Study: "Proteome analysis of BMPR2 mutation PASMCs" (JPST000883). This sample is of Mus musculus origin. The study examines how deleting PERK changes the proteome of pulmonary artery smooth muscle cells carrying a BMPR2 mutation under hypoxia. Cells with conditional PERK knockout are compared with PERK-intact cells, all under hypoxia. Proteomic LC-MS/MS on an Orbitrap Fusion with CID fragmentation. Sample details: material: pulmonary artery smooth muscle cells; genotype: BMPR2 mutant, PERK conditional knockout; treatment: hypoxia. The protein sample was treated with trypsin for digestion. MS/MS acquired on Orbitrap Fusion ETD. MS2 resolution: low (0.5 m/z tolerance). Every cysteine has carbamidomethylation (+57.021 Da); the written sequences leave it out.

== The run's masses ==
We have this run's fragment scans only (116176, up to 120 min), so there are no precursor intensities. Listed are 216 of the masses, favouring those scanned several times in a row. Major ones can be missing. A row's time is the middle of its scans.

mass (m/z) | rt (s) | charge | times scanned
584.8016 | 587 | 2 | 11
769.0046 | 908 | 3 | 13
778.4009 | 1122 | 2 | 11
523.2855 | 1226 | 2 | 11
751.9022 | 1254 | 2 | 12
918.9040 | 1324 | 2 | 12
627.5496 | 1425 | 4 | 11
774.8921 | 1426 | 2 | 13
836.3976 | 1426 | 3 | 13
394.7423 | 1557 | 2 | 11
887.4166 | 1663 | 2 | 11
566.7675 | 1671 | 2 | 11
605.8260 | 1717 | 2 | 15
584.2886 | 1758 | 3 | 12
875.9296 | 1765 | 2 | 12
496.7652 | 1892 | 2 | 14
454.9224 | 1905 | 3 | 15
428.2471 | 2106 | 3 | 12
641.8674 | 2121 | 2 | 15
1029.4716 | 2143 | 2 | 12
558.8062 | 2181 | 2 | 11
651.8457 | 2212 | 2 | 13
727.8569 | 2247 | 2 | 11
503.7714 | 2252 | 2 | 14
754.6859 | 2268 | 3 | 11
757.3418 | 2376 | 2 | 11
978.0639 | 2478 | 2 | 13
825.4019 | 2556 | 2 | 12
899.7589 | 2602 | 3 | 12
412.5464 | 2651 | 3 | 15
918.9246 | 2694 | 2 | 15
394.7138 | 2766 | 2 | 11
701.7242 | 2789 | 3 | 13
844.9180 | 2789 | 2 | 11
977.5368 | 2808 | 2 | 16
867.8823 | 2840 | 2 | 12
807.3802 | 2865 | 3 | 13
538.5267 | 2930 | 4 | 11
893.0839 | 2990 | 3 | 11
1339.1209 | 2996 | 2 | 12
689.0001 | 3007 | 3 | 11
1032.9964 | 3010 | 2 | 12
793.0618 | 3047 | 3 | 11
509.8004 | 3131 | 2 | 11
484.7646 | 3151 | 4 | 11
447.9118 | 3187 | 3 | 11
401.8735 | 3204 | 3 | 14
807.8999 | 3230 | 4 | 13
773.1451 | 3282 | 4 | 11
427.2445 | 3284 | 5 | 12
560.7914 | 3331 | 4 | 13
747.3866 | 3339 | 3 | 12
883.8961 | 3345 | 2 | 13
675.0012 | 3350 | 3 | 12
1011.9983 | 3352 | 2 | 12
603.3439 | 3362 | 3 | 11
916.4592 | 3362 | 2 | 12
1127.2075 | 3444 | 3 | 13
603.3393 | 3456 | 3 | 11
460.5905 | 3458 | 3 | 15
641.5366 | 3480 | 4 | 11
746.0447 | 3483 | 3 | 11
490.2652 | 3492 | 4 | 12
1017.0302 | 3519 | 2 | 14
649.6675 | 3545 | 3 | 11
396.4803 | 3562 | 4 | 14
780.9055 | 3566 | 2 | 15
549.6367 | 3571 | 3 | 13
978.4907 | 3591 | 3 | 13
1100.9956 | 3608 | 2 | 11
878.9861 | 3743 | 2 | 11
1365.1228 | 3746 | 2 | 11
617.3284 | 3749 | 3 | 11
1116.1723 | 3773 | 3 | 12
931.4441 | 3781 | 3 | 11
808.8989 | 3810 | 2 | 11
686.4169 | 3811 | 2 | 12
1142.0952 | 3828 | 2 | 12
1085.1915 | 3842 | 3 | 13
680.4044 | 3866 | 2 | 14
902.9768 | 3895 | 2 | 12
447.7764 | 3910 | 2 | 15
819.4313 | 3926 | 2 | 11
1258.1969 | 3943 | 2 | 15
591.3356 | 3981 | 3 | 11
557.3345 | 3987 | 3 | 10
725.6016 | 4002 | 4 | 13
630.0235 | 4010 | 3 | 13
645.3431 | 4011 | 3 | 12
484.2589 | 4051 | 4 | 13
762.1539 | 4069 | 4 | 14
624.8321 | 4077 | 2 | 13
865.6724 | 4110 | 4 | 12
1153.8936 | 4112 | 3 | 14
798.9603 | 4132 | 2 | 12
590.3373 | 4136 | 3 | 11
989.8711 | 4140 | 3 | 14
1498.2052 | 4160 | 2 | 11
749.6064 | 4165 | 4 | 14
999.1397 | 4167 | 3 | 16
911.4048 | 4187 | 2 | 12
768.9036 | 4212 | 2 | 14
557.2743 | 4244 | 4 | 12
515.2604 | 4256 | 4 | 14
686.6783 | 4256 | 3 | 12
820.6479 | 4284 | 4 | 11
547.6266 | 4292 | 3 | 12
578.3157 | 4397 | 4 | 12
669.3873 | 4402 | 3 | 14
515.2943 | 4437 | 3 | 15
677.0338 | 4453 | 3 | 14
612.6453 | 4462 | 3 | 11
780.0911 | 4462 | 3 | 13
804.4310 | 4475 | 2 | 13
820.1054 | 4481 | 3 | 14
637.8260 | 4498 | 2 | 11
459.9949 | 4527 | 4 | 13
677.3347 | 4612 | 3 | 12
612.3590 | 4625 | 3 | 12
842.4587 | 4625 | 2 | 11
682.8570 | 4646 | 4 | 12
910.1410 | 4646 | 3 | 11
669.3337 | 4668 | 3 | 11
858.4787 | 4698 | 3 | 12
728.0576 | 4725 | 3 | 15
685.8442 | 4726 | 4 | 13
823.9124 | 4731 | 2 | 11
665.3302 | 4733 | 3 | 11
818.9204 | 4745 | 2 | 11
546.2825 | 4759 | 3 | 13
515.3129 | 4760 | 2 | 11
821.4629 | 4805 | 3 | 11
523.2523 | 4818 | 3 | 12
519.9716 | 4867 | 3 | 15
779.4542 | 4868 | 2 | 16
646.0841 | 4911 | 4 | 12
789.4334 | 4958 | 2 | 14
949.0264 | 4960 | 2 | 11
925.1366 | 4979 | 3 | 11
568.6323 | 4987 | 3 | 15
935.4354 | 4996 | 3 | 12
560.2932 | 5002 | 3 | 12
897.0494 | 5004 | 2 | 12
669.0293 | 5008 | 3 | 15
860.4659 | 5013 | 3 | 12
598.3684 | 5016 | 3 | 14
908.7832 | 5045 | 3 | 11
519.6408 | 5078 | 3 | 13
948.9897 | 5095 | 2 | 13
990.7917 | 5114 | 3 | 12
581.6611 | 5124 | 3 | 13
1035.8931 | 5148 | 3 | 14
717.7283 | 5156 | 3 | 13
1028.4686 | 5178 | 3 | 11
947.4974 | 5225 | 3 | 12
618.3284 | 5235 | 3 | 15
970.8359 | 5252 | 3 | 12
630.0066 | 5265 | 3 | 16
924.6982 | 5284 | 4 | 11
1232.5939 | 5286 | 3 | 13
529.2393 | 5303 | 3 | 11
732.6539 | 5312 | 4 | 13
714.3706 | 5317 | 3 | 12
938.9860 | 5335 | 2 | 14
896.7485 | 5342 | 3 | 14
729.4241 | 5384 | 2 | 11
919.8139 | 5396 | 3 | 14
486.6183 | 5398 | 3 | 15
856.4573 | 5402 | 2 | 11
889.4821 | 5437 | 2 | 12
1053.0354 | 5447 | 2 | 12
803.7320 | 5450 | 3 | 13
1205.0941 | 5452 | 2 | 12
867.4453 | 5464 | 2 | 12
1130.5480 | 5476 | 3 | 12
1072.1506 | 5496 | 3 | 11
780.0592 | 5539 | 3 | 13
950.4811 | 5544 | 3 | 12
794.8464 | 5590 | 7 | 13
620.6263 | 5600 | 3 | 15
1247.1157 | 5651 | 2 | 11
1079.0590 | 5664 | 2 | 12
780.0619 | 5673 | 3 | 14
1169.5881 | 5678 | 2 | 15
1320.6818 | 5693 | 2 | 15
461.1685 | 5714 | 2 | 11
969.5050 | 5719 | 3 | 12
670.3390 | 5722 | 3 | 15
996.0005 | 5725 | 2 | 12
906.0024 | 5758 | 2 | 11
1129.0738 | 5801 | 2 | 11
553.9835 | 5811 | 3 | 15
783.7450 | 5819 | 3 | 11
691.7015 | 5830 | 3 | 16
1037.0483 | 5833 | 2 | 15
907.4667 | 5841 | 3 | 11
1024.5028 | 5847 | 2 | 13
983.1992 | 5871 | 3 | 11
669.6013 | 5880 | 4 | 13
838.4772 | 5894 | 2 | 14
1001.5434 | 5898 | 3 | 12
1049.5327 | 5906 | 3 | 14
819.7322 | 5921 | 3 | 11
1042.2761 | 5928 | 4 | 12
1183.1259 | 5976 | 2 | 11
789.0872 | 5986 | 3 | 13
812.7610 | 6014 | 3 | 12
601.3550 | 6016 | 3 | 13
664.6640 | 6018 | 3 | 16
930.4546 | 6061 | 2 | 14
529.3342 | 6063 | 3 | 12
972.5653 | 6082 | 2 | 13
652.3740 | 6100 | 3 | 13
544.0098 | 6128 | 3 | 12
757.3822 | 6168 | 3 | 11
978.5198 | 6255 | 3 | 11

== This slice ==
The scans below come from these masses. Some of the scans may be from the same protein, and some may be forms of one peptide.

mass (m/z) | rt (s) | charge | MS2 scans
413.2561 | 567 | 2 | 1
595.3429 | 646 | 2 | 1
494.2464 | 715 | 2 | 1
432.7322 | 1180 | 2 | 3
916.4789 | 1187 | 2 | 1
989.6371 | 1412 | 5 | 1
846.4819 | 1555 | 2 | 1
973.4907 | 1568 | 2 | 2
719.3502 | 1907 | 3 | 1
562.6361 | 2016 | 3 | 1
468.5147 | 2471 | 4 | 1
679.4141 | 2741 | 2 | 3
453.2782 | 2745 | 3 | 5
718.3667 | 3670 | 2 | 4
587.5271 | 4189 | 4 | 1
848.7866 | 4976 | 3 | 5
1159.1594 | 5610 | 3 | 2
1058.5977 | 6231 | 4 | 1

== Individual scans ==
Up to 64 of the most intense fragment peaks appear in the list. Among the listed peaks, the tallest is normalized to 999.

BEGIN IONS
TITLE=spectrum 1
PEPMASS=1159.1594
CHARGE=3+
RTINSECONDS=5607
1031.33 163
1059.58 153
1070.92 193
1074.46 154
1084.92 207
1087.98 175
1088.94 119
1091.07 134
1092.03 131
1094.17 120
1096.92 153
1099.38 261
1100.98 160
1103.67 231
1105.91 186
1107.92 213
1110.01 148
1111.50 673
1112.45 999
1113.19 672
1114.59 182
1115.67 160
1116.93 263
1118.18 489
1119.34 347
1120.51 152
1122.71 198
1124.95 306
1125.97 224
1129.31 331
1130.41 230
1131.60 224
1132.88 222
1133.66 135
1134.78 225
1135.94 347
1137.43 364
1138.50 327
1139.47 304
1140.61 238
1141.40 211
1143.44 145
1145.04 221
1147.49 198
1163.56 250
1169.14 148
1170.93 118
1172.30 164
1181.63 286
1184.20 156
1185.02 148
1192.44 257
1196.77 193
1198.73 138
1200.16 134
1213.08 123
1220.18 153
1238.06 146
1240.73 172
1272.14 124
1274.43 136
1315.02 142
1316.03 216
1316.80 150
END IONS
Annotation: -
Top hit: no reliable match

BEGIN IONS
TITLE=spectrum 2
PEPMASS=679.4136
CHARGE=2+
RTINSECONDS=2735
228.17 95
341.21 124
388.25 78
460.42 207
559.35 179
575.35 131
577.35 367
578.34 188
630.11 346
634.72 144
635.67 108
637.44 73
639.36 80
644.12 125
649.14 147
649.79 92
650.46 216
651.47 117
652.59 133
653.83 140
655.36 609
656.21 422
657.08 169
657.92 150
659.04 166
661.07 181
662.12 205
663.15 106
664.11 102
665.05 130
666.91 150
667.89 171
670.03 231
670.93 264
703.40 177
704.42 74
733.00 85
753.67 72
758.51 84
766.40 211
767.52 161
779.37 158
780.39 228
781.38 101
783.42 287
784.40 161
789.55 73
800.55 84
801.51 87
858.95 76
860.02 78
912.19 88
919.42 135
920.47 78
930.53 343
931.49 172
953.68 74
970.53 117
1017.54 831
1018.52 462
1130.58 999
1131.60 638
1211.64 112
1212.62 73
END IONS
Annotation: 388.25 y4 | 655.36 y7 +PAV | 783.42 y8 +Q | 930.53 y9 +F | 1017.54 y10 +S | 1130.58 y11 +I | 630.11 y12^2+ +K | 228.17 b2 +VK | 341.21 b3 +I | 575.35 b5 +SF | 703.40 b6 +Q | 800.55 b7 +P | 970.53 b9 +AV | 1211.64 b12 +AGI | 637.44 y7-H2O | 766.40 y8-NH3 | 953.68 b9-NH3 | 704.42 b6 M+1 | 784.40 y8 M+1 | 931.49 y9 M+1 | 1018.52 y10 M+1 | 1131.60 y11 M+1 | 1212.62 b12 M+1
Top hit: VKISFQPAVAGIK
Confidence in the match: 0.99
Alternatives: none in contention

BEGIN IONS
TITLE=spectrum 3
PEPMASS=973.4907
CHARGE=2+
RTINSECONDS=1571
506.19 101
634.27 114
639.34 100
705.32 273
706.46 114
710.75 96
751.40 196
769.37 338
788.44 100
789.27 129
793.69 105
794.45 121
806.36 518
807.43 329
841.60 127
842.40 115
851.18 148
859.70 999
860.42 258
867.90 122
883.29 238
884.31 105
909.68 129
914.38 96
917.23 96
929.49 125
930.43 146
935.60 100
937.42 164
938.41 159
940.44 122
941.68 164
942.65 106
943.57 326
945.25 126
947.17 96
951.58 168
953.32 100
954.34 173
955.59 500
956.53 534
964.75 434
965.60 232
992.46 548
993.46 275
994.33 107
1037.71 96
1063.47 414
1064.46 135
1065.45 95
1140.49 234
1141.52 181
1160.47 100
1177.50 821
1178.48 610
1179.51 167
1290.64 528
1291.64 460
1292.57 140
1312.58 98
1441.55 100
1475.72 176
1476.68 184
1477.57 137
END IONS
Annotation: 506.19 y5 | 634.27 y6 +Q | 705.32 y7 +A | 806.36 y8 +T | 992.46 y9 +W | 1063.47 y10 +A | 1177.50 y11 +N | 1290.64 y12 +I | 1475.72 y14 +GK | 859.70 y16^2+ +NQ | 769.37 b7 | 883.29 b8 +N | 954.34 b9 +A | 1140.49 b10 +W | 1312.58 b12 +TA | 1160.47 y11-NH3 | 639.34 b6-NH3 | 751.40 b7-H2O | 937.42 b9-NH3 | 964.75 parent-H2O^2+ | 706.46 y7 M+1 | 807.43 y8 M+1 | 884.31 b8 M+1 | 993.46 y9 M+1 | 1064.46 y10 M+1 | 1141.52 b10 M+1 | 1178.48 y11 M+1 | 1291.64 y12 M+1 | 1476.68 y14 M+1
Top hit: LDNQGKINAWTAQSNSAK
Confidence in the match: 0.99
Alternatives: none in contention

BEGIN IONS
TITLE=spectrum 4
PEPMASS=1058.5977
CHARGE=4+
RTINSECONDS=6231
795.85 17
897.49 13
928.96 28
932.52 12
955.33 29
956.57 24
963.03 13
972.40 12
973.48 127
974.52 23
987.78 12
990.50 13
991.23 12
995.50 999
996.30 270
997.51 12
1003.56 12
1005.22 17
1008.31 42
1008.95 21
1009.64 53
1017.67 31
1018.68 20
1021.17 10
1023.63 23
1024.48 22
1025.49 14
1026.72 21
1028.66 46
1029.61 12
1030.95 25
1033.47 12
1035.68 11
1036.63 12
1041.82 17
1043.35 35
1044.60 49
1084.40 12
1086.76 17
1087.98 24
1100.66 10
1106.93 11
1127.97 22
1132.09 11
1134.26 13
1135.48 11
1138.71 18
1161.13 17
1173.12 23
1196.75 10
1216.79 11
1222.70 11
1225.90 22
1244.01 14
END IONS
Annotation: 995.50 y31^3+ | 1087.98 b23^2+
Top hit: QSGKPMTADSELNQSSSGAGLAGGVAALVLLALLGTVLLLLHR as its M+2 isotope
Confidence in the match: 0.15
Alternatives: CGLATFVFILLLVFVTEVVVVVLGYVYRAKVENEVDR as its M+2 isotope 0.15; SSLPVNWVLTTQKLLSVQVPAVVGLPQSVMTPETIGLQAK as its M+2 isotope 0.05

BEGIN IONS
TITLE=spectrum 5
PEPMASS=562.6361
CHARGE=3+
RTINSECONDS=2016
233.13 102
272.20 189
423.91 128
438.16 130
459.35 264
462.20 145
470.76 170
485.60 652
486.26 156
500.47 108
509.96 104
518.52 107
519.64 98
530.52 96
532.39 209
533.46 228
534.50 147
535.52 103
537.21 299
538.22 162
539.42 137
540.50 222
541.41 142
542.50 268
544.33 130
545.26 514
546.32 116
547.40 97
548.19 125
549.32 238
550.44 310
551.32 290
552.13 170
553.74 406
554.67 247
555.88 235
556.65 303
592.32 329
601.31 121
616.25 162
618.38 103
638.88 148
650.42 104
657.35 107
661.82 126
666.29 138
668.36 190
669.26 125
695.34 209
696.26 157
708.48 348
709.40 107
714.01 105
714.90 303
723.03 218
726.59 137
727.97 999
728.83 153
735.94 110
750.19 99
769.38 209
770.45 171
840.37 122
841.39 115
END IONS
Annotation: 438.16 y4 | 537.21 y5 +V | 668.36 y6 +M | 769.38 y7 +T | 840.37 y8 +A | 601.31 y11^2+ +PYT | 723.03 y13^2+ +KD | 423.91 b7^2+ | 459.35 b8^2+ +A | 509.96 b9^2+ +T | 556.65 parent-H2O^3+
Top hit: IKKDPYTATMVGFSK
Confidence in the match: 0.99
Alternatives: none in contention

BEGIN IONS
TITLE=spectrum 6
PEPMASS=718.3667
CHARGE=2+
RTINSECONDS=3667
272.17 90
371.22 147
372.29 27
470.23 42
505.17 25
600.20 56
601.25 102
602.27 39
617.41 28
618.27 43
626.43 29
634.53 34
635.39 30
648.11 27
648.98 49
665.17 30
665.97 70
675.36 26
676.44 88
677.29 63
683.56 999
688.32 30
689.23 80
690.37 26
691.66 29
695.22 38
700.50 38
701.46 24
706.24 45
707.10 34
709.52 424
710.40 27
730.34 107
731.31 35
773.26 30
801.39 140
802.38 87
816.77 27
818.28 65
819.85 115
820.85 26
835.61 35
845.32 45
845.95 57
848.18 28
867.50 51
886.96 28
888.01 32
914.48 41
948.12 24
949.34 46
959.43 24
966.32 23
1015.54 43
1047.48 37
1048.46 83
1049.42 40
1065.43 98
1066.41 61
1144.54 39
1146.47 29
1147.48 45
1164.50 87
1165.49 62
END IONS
Annotation: 272.17 y2 +PR | 371.22 y3 +V | 470.23 y4 +V | 601.25 y5 +M | 730.34 y6 +E | 801.39 y7 +A | 914.48 y8 +L | 1015.54 y9 +T | 1144.54 y10 +E | 706.24 b6 | 966.32 b8 +EM | 1065.43 b9 +V | 1164.50 b10 +V | 505.17 b4-NH3 | 618.27 b5-NH3 | 688.32 b6-H2O | 689.23 b6-NH3 | 818.28 b7-NH3 | 949.34 b8-NH3 | 1047.48 b9-H2O | 1048.46 b9-NH3 | 1146.47 b10-H2O | 1147.48 b10-NH3 | 709.52 parent-H2O^2+ | 372.29 y3 M+1 | 602.27 y5 M+1 | 690.37 b6-NH3 M+1 | 731.31 y6 M+1 | 802.38 y7 M+1 | 1049.42 b9-NH3 M+1 | 1066.41 b9 M+1 | 1165.49 b10 M+1
Top hit: QYETLAEMVVPR
Confidence in the match: 0.99
Alternatives: none in contention

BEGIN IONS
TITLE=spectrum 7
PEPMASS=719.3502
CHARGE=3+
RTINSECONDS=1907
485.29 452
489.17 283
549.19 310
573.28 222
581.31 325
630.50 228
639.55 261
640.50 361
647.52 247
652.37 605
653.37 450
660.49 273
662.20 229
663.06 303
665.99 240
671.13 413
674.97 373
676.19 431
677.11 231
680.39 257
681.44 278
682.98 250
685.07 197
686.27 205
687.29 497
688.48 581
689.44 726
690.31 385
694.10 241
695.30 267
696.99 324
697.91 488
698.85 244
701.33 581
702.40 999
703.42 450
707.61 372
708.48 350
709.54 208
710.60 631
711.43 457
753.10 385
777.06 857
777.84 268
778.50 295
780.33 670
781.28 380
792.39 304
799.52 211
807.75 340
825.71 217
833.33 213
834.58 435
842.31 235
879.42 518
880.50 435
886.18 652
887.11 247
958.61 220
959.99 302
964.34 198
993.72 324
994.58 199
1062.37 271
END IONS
Annotation: 489.17 y4 | 652.37 y5 +Y | 780.33 y6 +Q | 879.42 y7 +V | 549.19 y9^2+ +AF | 792.39 y13^2+ | 993.72 y17^2+ | 639.55 b12^2+ | 753.10 b14^2+ +VQ | 834.58 b15^2+ +Y | 781.28 y6 M+1
Top hit: VAGCSVHKGYAFVQYANER
Confidence in the match: 0.99
Alternatives: none in contention

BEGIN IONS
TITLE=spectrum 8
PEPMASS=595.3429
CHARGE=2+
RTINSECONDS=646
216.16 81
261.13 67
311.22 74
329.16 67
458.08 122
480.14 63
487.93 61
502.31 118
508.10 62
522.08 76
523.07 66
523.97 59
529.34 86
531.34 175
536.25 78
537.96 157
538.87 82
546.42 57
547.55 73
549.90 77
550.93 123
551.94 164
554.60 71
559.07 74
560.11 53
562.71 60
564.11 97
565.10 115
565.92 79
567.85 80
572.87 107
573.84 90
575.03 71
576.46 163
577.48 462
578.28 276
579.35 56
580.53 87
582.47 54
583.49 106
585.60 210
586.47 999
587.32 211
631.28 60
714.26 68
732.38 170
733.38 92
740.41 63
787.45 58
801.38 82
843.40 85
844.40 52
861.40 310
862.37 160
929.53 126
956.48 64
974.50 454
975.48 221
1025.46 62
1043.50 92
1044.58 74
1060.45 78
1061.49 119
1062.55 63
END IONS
Annotation: 261.13 y2 +NK | 502.31 y4 +LK | 631.28 y5 +E | 732.38 y6 +T | 861.40 y7 +E | 974.50 y8 +I | 487.93 y8^2+ | 551.94 y9^2+ +K | 216.16 b2 +SK | 329.16 b3 +I | 458.08 b4 +E | 801.38 b7 +TEL | 929.53 b8 +K | 1043.50 b9 +N | 843.40 y7-H2O | 956.48 y8-H2O | 311.22 b3-H2O | 1025.46 b9-H2O | 586.47 parent-H2O^2+ | 733.38 y6 M+1 | 862.37 y7 M+1 | 975.48 y8 M+1 | 1044.58 b9 M+1
Top hit: SKIETELKNK
Confidence in the match: 0.99
Alternatives: none in contention

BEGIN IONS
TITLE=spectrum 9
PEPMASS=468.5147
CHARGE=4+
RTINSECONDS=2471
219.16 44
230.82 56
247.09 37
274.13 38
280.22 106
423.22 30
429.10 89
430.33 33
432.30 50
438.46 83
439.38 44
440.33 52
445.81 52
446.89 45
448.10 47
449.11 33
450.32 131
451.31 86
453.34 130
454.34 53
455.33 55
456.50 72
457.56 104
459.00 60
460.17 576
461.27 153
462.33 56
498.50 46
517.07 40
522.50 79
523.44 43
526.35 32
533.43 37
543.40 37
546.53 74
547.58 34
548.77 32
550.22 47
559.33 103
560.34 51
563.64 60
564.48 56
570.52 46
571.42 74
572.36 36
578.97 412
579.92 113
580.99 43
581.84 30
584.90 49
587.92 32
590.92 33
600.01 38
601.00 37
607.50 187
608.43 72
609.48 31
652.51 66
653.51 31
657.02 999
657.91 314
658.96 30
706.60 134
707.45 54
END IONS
Annotation: 274.13 y2 +VR | 460.17 y3 +W | 559.33 y4 +V | 280.22 y4^2+ | 607.50 b11^2+ | 657.02 b12^2+ +V | 706.60 b13^2+ +V | 461.27 y3 M+1 | 560.34 y4 M+1
Top hit: VKDLTVQKADDVVWVR
Confidence in the match: 0.99
Alternatives: none in contention

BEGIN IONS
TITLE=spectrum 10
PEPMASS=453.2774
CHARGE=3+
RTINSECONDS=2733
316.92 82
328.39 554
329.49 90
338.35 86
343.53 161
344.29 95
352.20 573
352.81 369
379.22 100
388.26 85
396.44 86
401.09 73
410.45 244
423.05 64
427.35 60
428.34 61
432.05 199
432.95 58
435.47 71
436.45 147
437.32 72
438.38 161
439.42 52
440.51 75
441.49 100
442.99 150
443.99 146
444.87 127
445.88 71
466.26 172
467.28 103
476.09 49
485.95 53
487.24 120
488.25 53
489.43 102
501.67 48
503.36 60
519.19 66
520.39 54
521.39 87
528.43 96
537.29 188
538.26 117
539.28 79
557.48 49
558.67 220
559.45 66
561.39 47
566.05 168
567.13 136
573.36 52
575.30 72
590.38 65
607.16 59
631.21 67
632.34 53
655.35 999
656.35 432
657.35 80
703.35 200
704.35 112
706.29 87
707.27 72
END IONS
Same neutral mass as scan 2, in a different charge state and at about the same time. Shared peaks include scan 2's b5, b6, y4 and y7.
Annotation: 388.26 y4 | 487.24 y5 +V | 655.35 y7 +PA | 328.39 y7^2+ | 566.05 y11^2+ | 428.34 b4 | 575.30 b5 +F | 703.35 b6 +Q | 352.20 b6^2+ | 436.45 b8^2+ +PA | 521.39 b10^2+ +VA | 488.25 y5 M+1 | 656.35 y7 M+1 | 704.35 b6 M+1
Top hit: VKISFQPAVAGIK
Confidence in the match: 0.99
Alternatives: none in contention

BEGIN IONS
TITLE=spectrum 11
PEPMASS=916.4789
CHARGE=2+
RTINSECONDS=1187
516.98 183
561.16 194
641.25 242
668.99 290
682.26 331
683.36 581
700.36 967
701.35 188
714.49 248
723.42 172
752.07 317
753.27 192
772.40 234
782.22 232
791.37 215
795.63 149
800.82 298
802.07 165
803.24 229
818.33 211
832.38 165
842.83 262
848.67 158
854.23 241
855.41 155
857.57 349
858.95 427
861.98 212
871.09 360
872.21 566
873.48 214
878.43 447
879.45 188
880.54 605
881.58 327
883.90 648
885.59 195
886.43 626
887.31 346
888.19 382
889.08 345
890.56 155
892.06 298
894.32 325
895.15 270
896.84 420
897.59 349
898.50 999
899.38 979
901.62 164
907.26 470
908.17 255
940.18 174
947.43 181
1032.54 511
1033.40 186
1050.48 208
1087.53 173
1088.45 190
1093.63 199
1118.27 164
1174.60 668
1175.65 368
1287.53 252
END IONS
Annotation: 857.57 y7 | 1087.53 y9 +TE | 1174.60 y10 +S | 1287.53 y11 +I | 752.07 y13^2+ +SQ | 795.63 y14^2+ +S | 641.25 b6-NH3 | 907.26 parent-H2O^2+ | 1175.65 y10 M+1
Top hit: NQSSQISTEKVNQLQK
Confidence in the match: 0.90
Alternatives: none in contention

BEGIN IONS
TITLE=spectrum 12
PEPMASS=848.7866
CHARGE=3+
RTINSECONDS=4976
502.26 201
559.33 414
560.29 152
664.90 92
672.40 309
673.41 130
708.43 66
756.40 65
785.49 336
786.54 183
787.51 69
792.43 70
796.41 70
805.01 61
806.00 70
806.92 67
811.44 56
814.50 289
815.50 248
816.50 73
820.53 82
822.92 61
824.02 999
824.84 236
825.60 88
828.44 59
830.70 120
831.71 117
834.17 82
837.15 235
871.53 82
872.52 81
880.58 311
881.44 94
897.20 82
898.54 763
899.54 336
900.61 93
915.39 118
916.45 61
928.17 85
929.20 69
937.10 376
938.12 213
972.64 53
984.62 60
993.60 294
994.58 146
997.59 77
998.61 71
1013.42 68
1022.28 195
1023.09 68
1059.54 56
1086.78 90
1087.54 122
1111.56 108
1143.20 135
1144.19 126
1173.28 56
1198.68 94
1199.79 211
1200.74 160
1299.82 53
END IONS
Annotation: 502.26 y4 | 559.33 y5 +G | 672.40 y6 +I | 785.49 y7 +I | 898.54 y8 +L | 997.59 y9 +V | 1111.56 y10 +N | 1198.68 y11 +S | 1299.82 y12 +T | 814.50 b8 | 915.39 b9 +T | 1087.54 b11 +GD | 824.02 b17^2+ | 880.58 b18^2+ +L | 937.10 b19^2+ +I | 993.60 b20^2+ +I | 1022.28 b21^2+ +G | 1086.78 b22^2+ +E | 1143.20 b23^2+ +L | 1199.79 b24^2+ +L | 796.41 b8-H2O | 664.90 b14-H2O^2+ | 708.43 b15-H2O^2+ | 871.53 b18-H2O^2+ | 928.17 b19-H2O^2+ | 984.62 b20-H2O^2+ | 560.29 y5 M+1 | 673.41 y6 M+1 | 786.54 y7 M+1 | 899.54 y8 M+1 | 916.45 b9 M+1
Top hit: VATAQDDITGDGTTSNVLIIGELLK
Confidence in the match: 0.99
Alternatives: none in contention

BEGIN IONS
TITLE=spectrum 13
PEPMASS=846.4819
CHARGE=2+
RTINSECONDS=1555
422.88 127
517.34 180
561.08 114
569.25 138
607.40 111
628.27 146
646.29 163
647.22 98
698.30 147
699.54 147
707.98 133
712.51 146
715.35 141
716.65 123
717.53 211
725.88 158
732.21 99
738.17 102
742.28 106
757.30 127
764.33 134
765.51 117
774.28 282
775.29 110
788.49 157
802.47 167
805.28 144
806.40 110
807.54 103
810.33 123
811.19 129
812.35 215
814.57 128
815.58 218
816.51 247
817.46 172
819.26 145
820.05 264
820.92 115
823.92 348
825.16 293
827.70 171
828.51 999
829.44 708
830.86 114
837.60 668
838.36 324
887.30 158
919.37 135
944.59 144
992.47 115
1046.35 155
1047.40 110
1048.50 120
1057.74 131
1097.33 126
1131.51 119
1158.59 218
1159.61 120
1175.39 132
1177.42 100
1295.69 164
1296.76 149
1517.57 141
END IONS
Annotation: 715.35 y6 | 944.59 y8 +TQ | 1057.74 y9 +L | 1158.59 y10 +T | 1295.69 y11 +H | 712.51 y12^2+ +K | 517.34 b5-NH3 | 607.40 a6 | 837.60 parent-H2O^2+ | 1159.61 y10 M+1 | 1296.76 y11 M+1
Top hit: GPNKHTLTQIKDAIR
Confidence in the match: 0.99
Alternatives: none in contention

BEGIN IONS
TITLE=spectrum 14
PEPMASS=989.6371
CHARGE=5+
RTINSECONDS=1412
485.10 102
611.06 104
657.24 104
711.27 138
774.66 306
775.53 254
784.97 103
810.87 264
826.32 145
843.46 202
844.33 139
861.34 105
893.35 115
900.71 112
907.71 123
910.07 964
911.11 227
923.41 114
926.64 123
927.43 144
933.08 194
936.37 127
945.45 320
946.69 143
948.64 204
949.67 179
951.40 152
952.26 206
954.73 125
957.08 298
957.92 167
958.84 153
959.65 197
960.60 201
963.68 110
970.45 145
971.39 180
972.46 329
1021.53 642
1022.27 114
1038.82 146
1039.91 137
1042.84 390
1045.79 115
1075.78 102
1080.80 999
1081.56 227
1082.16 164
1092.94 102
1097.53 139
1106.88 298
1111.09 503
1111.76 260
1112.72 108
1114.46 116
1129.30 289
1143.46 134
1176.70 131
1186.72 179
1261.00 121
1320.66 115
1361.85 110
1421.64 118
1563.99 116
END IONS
Annotation: -
Top hit: none found

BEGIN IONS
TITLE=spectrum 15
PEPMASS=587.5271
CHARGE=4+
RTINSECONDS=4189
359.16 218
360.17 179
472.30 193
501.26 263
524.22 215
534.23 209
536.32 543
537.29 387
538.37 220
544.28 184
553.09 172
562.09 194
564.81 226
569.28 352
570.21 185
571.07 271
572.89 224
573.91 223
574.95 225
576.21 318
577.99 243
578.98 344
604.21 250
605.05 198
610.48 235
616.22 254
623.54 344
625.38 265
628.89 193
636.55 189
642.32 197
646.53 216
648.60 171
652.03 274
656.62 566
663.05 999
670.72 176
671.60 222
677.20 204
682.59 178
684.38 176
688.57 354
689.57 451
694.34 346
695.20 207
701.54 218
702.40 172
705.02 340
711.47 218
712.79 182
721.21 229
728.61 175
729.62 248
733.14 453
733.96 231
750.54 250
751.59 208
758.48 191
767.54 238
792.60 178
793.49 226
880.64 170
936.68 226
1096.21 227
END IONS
Annotation: 536.32 y4 | 694.34 y11^2+ | 758.48 y12^2+ +Q | 880.64 y14^2+ +ED | 501.26 b5 | 663.05 b12^2+
Top hit: SSNVLSEDQDSYLCNVTLFR
Confidence in the match: 0.90
Alternatives: none in contention

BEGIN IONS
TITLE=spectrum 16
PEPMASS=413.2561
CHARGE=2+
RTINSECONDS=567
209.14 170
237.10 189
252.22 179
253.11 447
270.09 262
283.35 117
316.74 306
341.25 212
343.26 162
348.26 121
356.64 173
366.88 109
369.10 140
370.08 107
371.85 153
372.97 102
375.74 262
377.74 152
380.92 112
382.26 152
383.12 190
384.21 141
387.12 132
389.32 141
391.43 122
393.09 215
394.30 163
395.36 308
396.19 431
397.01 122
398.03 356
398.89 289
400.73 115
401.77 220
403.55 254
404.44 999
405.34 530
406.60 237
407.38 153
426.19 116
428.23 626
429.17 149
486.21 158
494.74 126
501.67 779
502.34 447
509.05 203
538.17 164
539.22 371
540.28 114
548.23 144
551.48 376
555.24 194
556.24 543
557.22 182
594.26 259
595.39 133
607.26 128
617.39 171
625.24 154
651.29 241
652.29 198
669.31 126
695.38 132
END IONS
Annotation: 556.24 y5 | 270.09 b2 +LR | 594.26 b5 +NPL | 651.29 b6 +G | 253.11 b2-NH3 | 404.44 parent-H2O^2+ | 557.22 y5 M+1 | 595.39 b5 M+1
Top hit: LRNPLGR
Confidence in the match: 0.85
Alternatives: none in contention

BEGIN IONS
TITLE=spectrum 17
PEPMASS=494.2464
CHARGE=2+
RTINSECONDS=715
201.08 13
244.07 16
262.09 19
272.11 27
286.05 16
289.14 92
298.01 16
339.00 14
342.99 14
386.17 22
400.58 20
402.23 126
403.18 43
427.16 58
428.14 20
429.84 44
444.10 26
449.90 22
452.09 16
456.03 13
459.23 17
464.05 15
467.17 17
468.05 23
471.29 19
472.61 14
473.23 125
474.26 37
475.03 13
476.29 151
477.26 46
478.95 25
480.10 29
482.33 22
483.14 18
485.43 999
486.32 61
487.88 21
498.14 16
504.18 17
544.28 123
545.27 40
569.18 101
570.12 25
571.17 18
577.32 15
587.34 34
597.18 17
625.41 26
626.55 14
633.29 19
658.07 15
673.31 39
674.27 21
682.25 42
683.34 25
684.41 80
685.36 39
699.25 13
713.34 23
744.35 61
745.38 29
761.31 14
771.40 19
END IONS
Annotation: 289.14 y2 +NR | 402.23 y3 +L | 473.23 y4 +A | 544.28 y5 +A | 444.10 b5 | 272.11 y2-NH3 | 713.34 y7-NH3 | 569.18 b7-NH3 | 485.43 parent-H2O^2+ | 403.18 y3 M+1 | 474.26 y4 M+1 | 545.27 y5 M+1 | 570.12 b7-NH3 M+1
Top hit: AEGDAAALNR
Confidence in the match: 0.70
Alternatives: none in contention

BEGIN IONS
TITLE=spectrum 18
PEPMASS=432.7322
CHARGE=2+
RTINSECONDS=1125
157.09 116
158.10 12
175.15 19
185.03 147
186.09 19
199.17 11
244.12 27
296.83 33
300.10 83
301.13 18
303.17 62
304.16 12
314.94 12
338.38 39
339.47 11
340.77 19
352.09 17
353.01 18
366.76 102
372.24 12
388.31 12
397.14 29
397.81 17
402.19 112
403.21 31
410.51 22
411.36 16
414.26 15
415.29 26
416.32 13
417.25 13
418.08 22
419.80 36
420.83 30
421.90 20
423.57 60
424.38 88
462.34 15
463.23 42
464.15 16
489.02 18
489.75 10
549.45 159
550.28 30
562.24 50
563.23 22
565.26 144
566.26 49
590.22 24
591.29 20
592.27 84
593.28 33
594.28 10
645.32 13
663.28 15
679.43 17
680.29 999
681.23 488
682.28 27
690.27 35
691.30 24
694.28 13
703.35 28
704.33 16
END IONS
Annotation: 303.17 y2 +QR | 402.19 y3 +V | 565.26 y4 +Y | 680.29 y5 +D | 397.14 y6^2+ +I | 185.03 b2 +AI | 300.10 b3 +D | 463.23 b4 +Y | 562.24 b5 +V | 690.27 b6 +Q | 157.09 a2 or y1-H2O | 403.21 y3 M+1 | 464.15 b4 M+1 | 563.23 b5 M+1 | 566.26 y4 M+1 | 681.23 y5 M+1
Top hit: AIDYVQR
Confidence in the match: 0.99
Alternatives: none in contention

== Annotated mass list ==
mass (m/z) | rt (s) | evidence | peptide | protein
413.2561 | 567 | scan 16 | LRNPLGR | -
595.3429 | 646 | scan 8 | SKIETELKNK | Cacybp
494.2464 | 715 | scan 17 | AEGDAAALNR (uncertain) | Tpm4, if the peptide is right
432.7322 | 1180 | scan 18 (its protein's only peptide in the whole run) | AIDYVQR | Tspan3 (rests on one peptide)
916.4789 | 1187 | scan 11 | NQSSQISTEKVNQLQK | Rock2
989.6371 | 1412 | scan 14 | unassigned | -
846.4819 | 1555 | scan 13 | GPNKHTLTQIKDAIR | Cct6a
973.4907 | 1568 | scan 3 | LDNQGKINAWTAQSNSAK | Mfge8
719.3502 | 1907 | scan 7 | VAGCSVHKGYAFVQYANER | Raly
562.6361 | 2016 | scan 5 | IKKDPYTATMVGFSK | Tbc1d15
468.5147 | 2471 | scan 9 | VKDLTVQKADDVVWVR | Dars1
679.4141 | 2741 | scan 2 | VKISFQPAVAGIK | Itm2c
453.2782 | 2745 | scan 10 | VKISFQPAVAGIK | Itm2c
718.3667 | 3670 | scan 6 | QYETLAEMVVPR | Atp6v1c1
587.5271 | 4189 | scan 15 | SSNVLSEDQDSYLCNVTLFR | Atp6v1c1
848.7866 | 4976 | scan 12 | VATAQDDITGDGTTSNVLIIGELLK | Cct6a
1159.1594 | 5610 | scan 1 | unassigned | -
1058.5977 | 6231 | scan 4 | QSGKPMTADSELNQSSSGAGLAGGVAALVLLALLGTVLLLLHR as its M+2 isotope (only a guess) | -

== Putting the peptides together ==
- Scans 6 and 15: 2 peptides of V-type proton ATPase subunit C 1 (Atp6v1c1, Q9Z1G3). These scans cover residues 200-231 of its 382 residues.
- Scans 12 and 13: 2 peptides of T-complex protein 1 subunit zeta (Cct6a, P80317). These scans cover residues 80-104 and 378-392 of its 531 residues.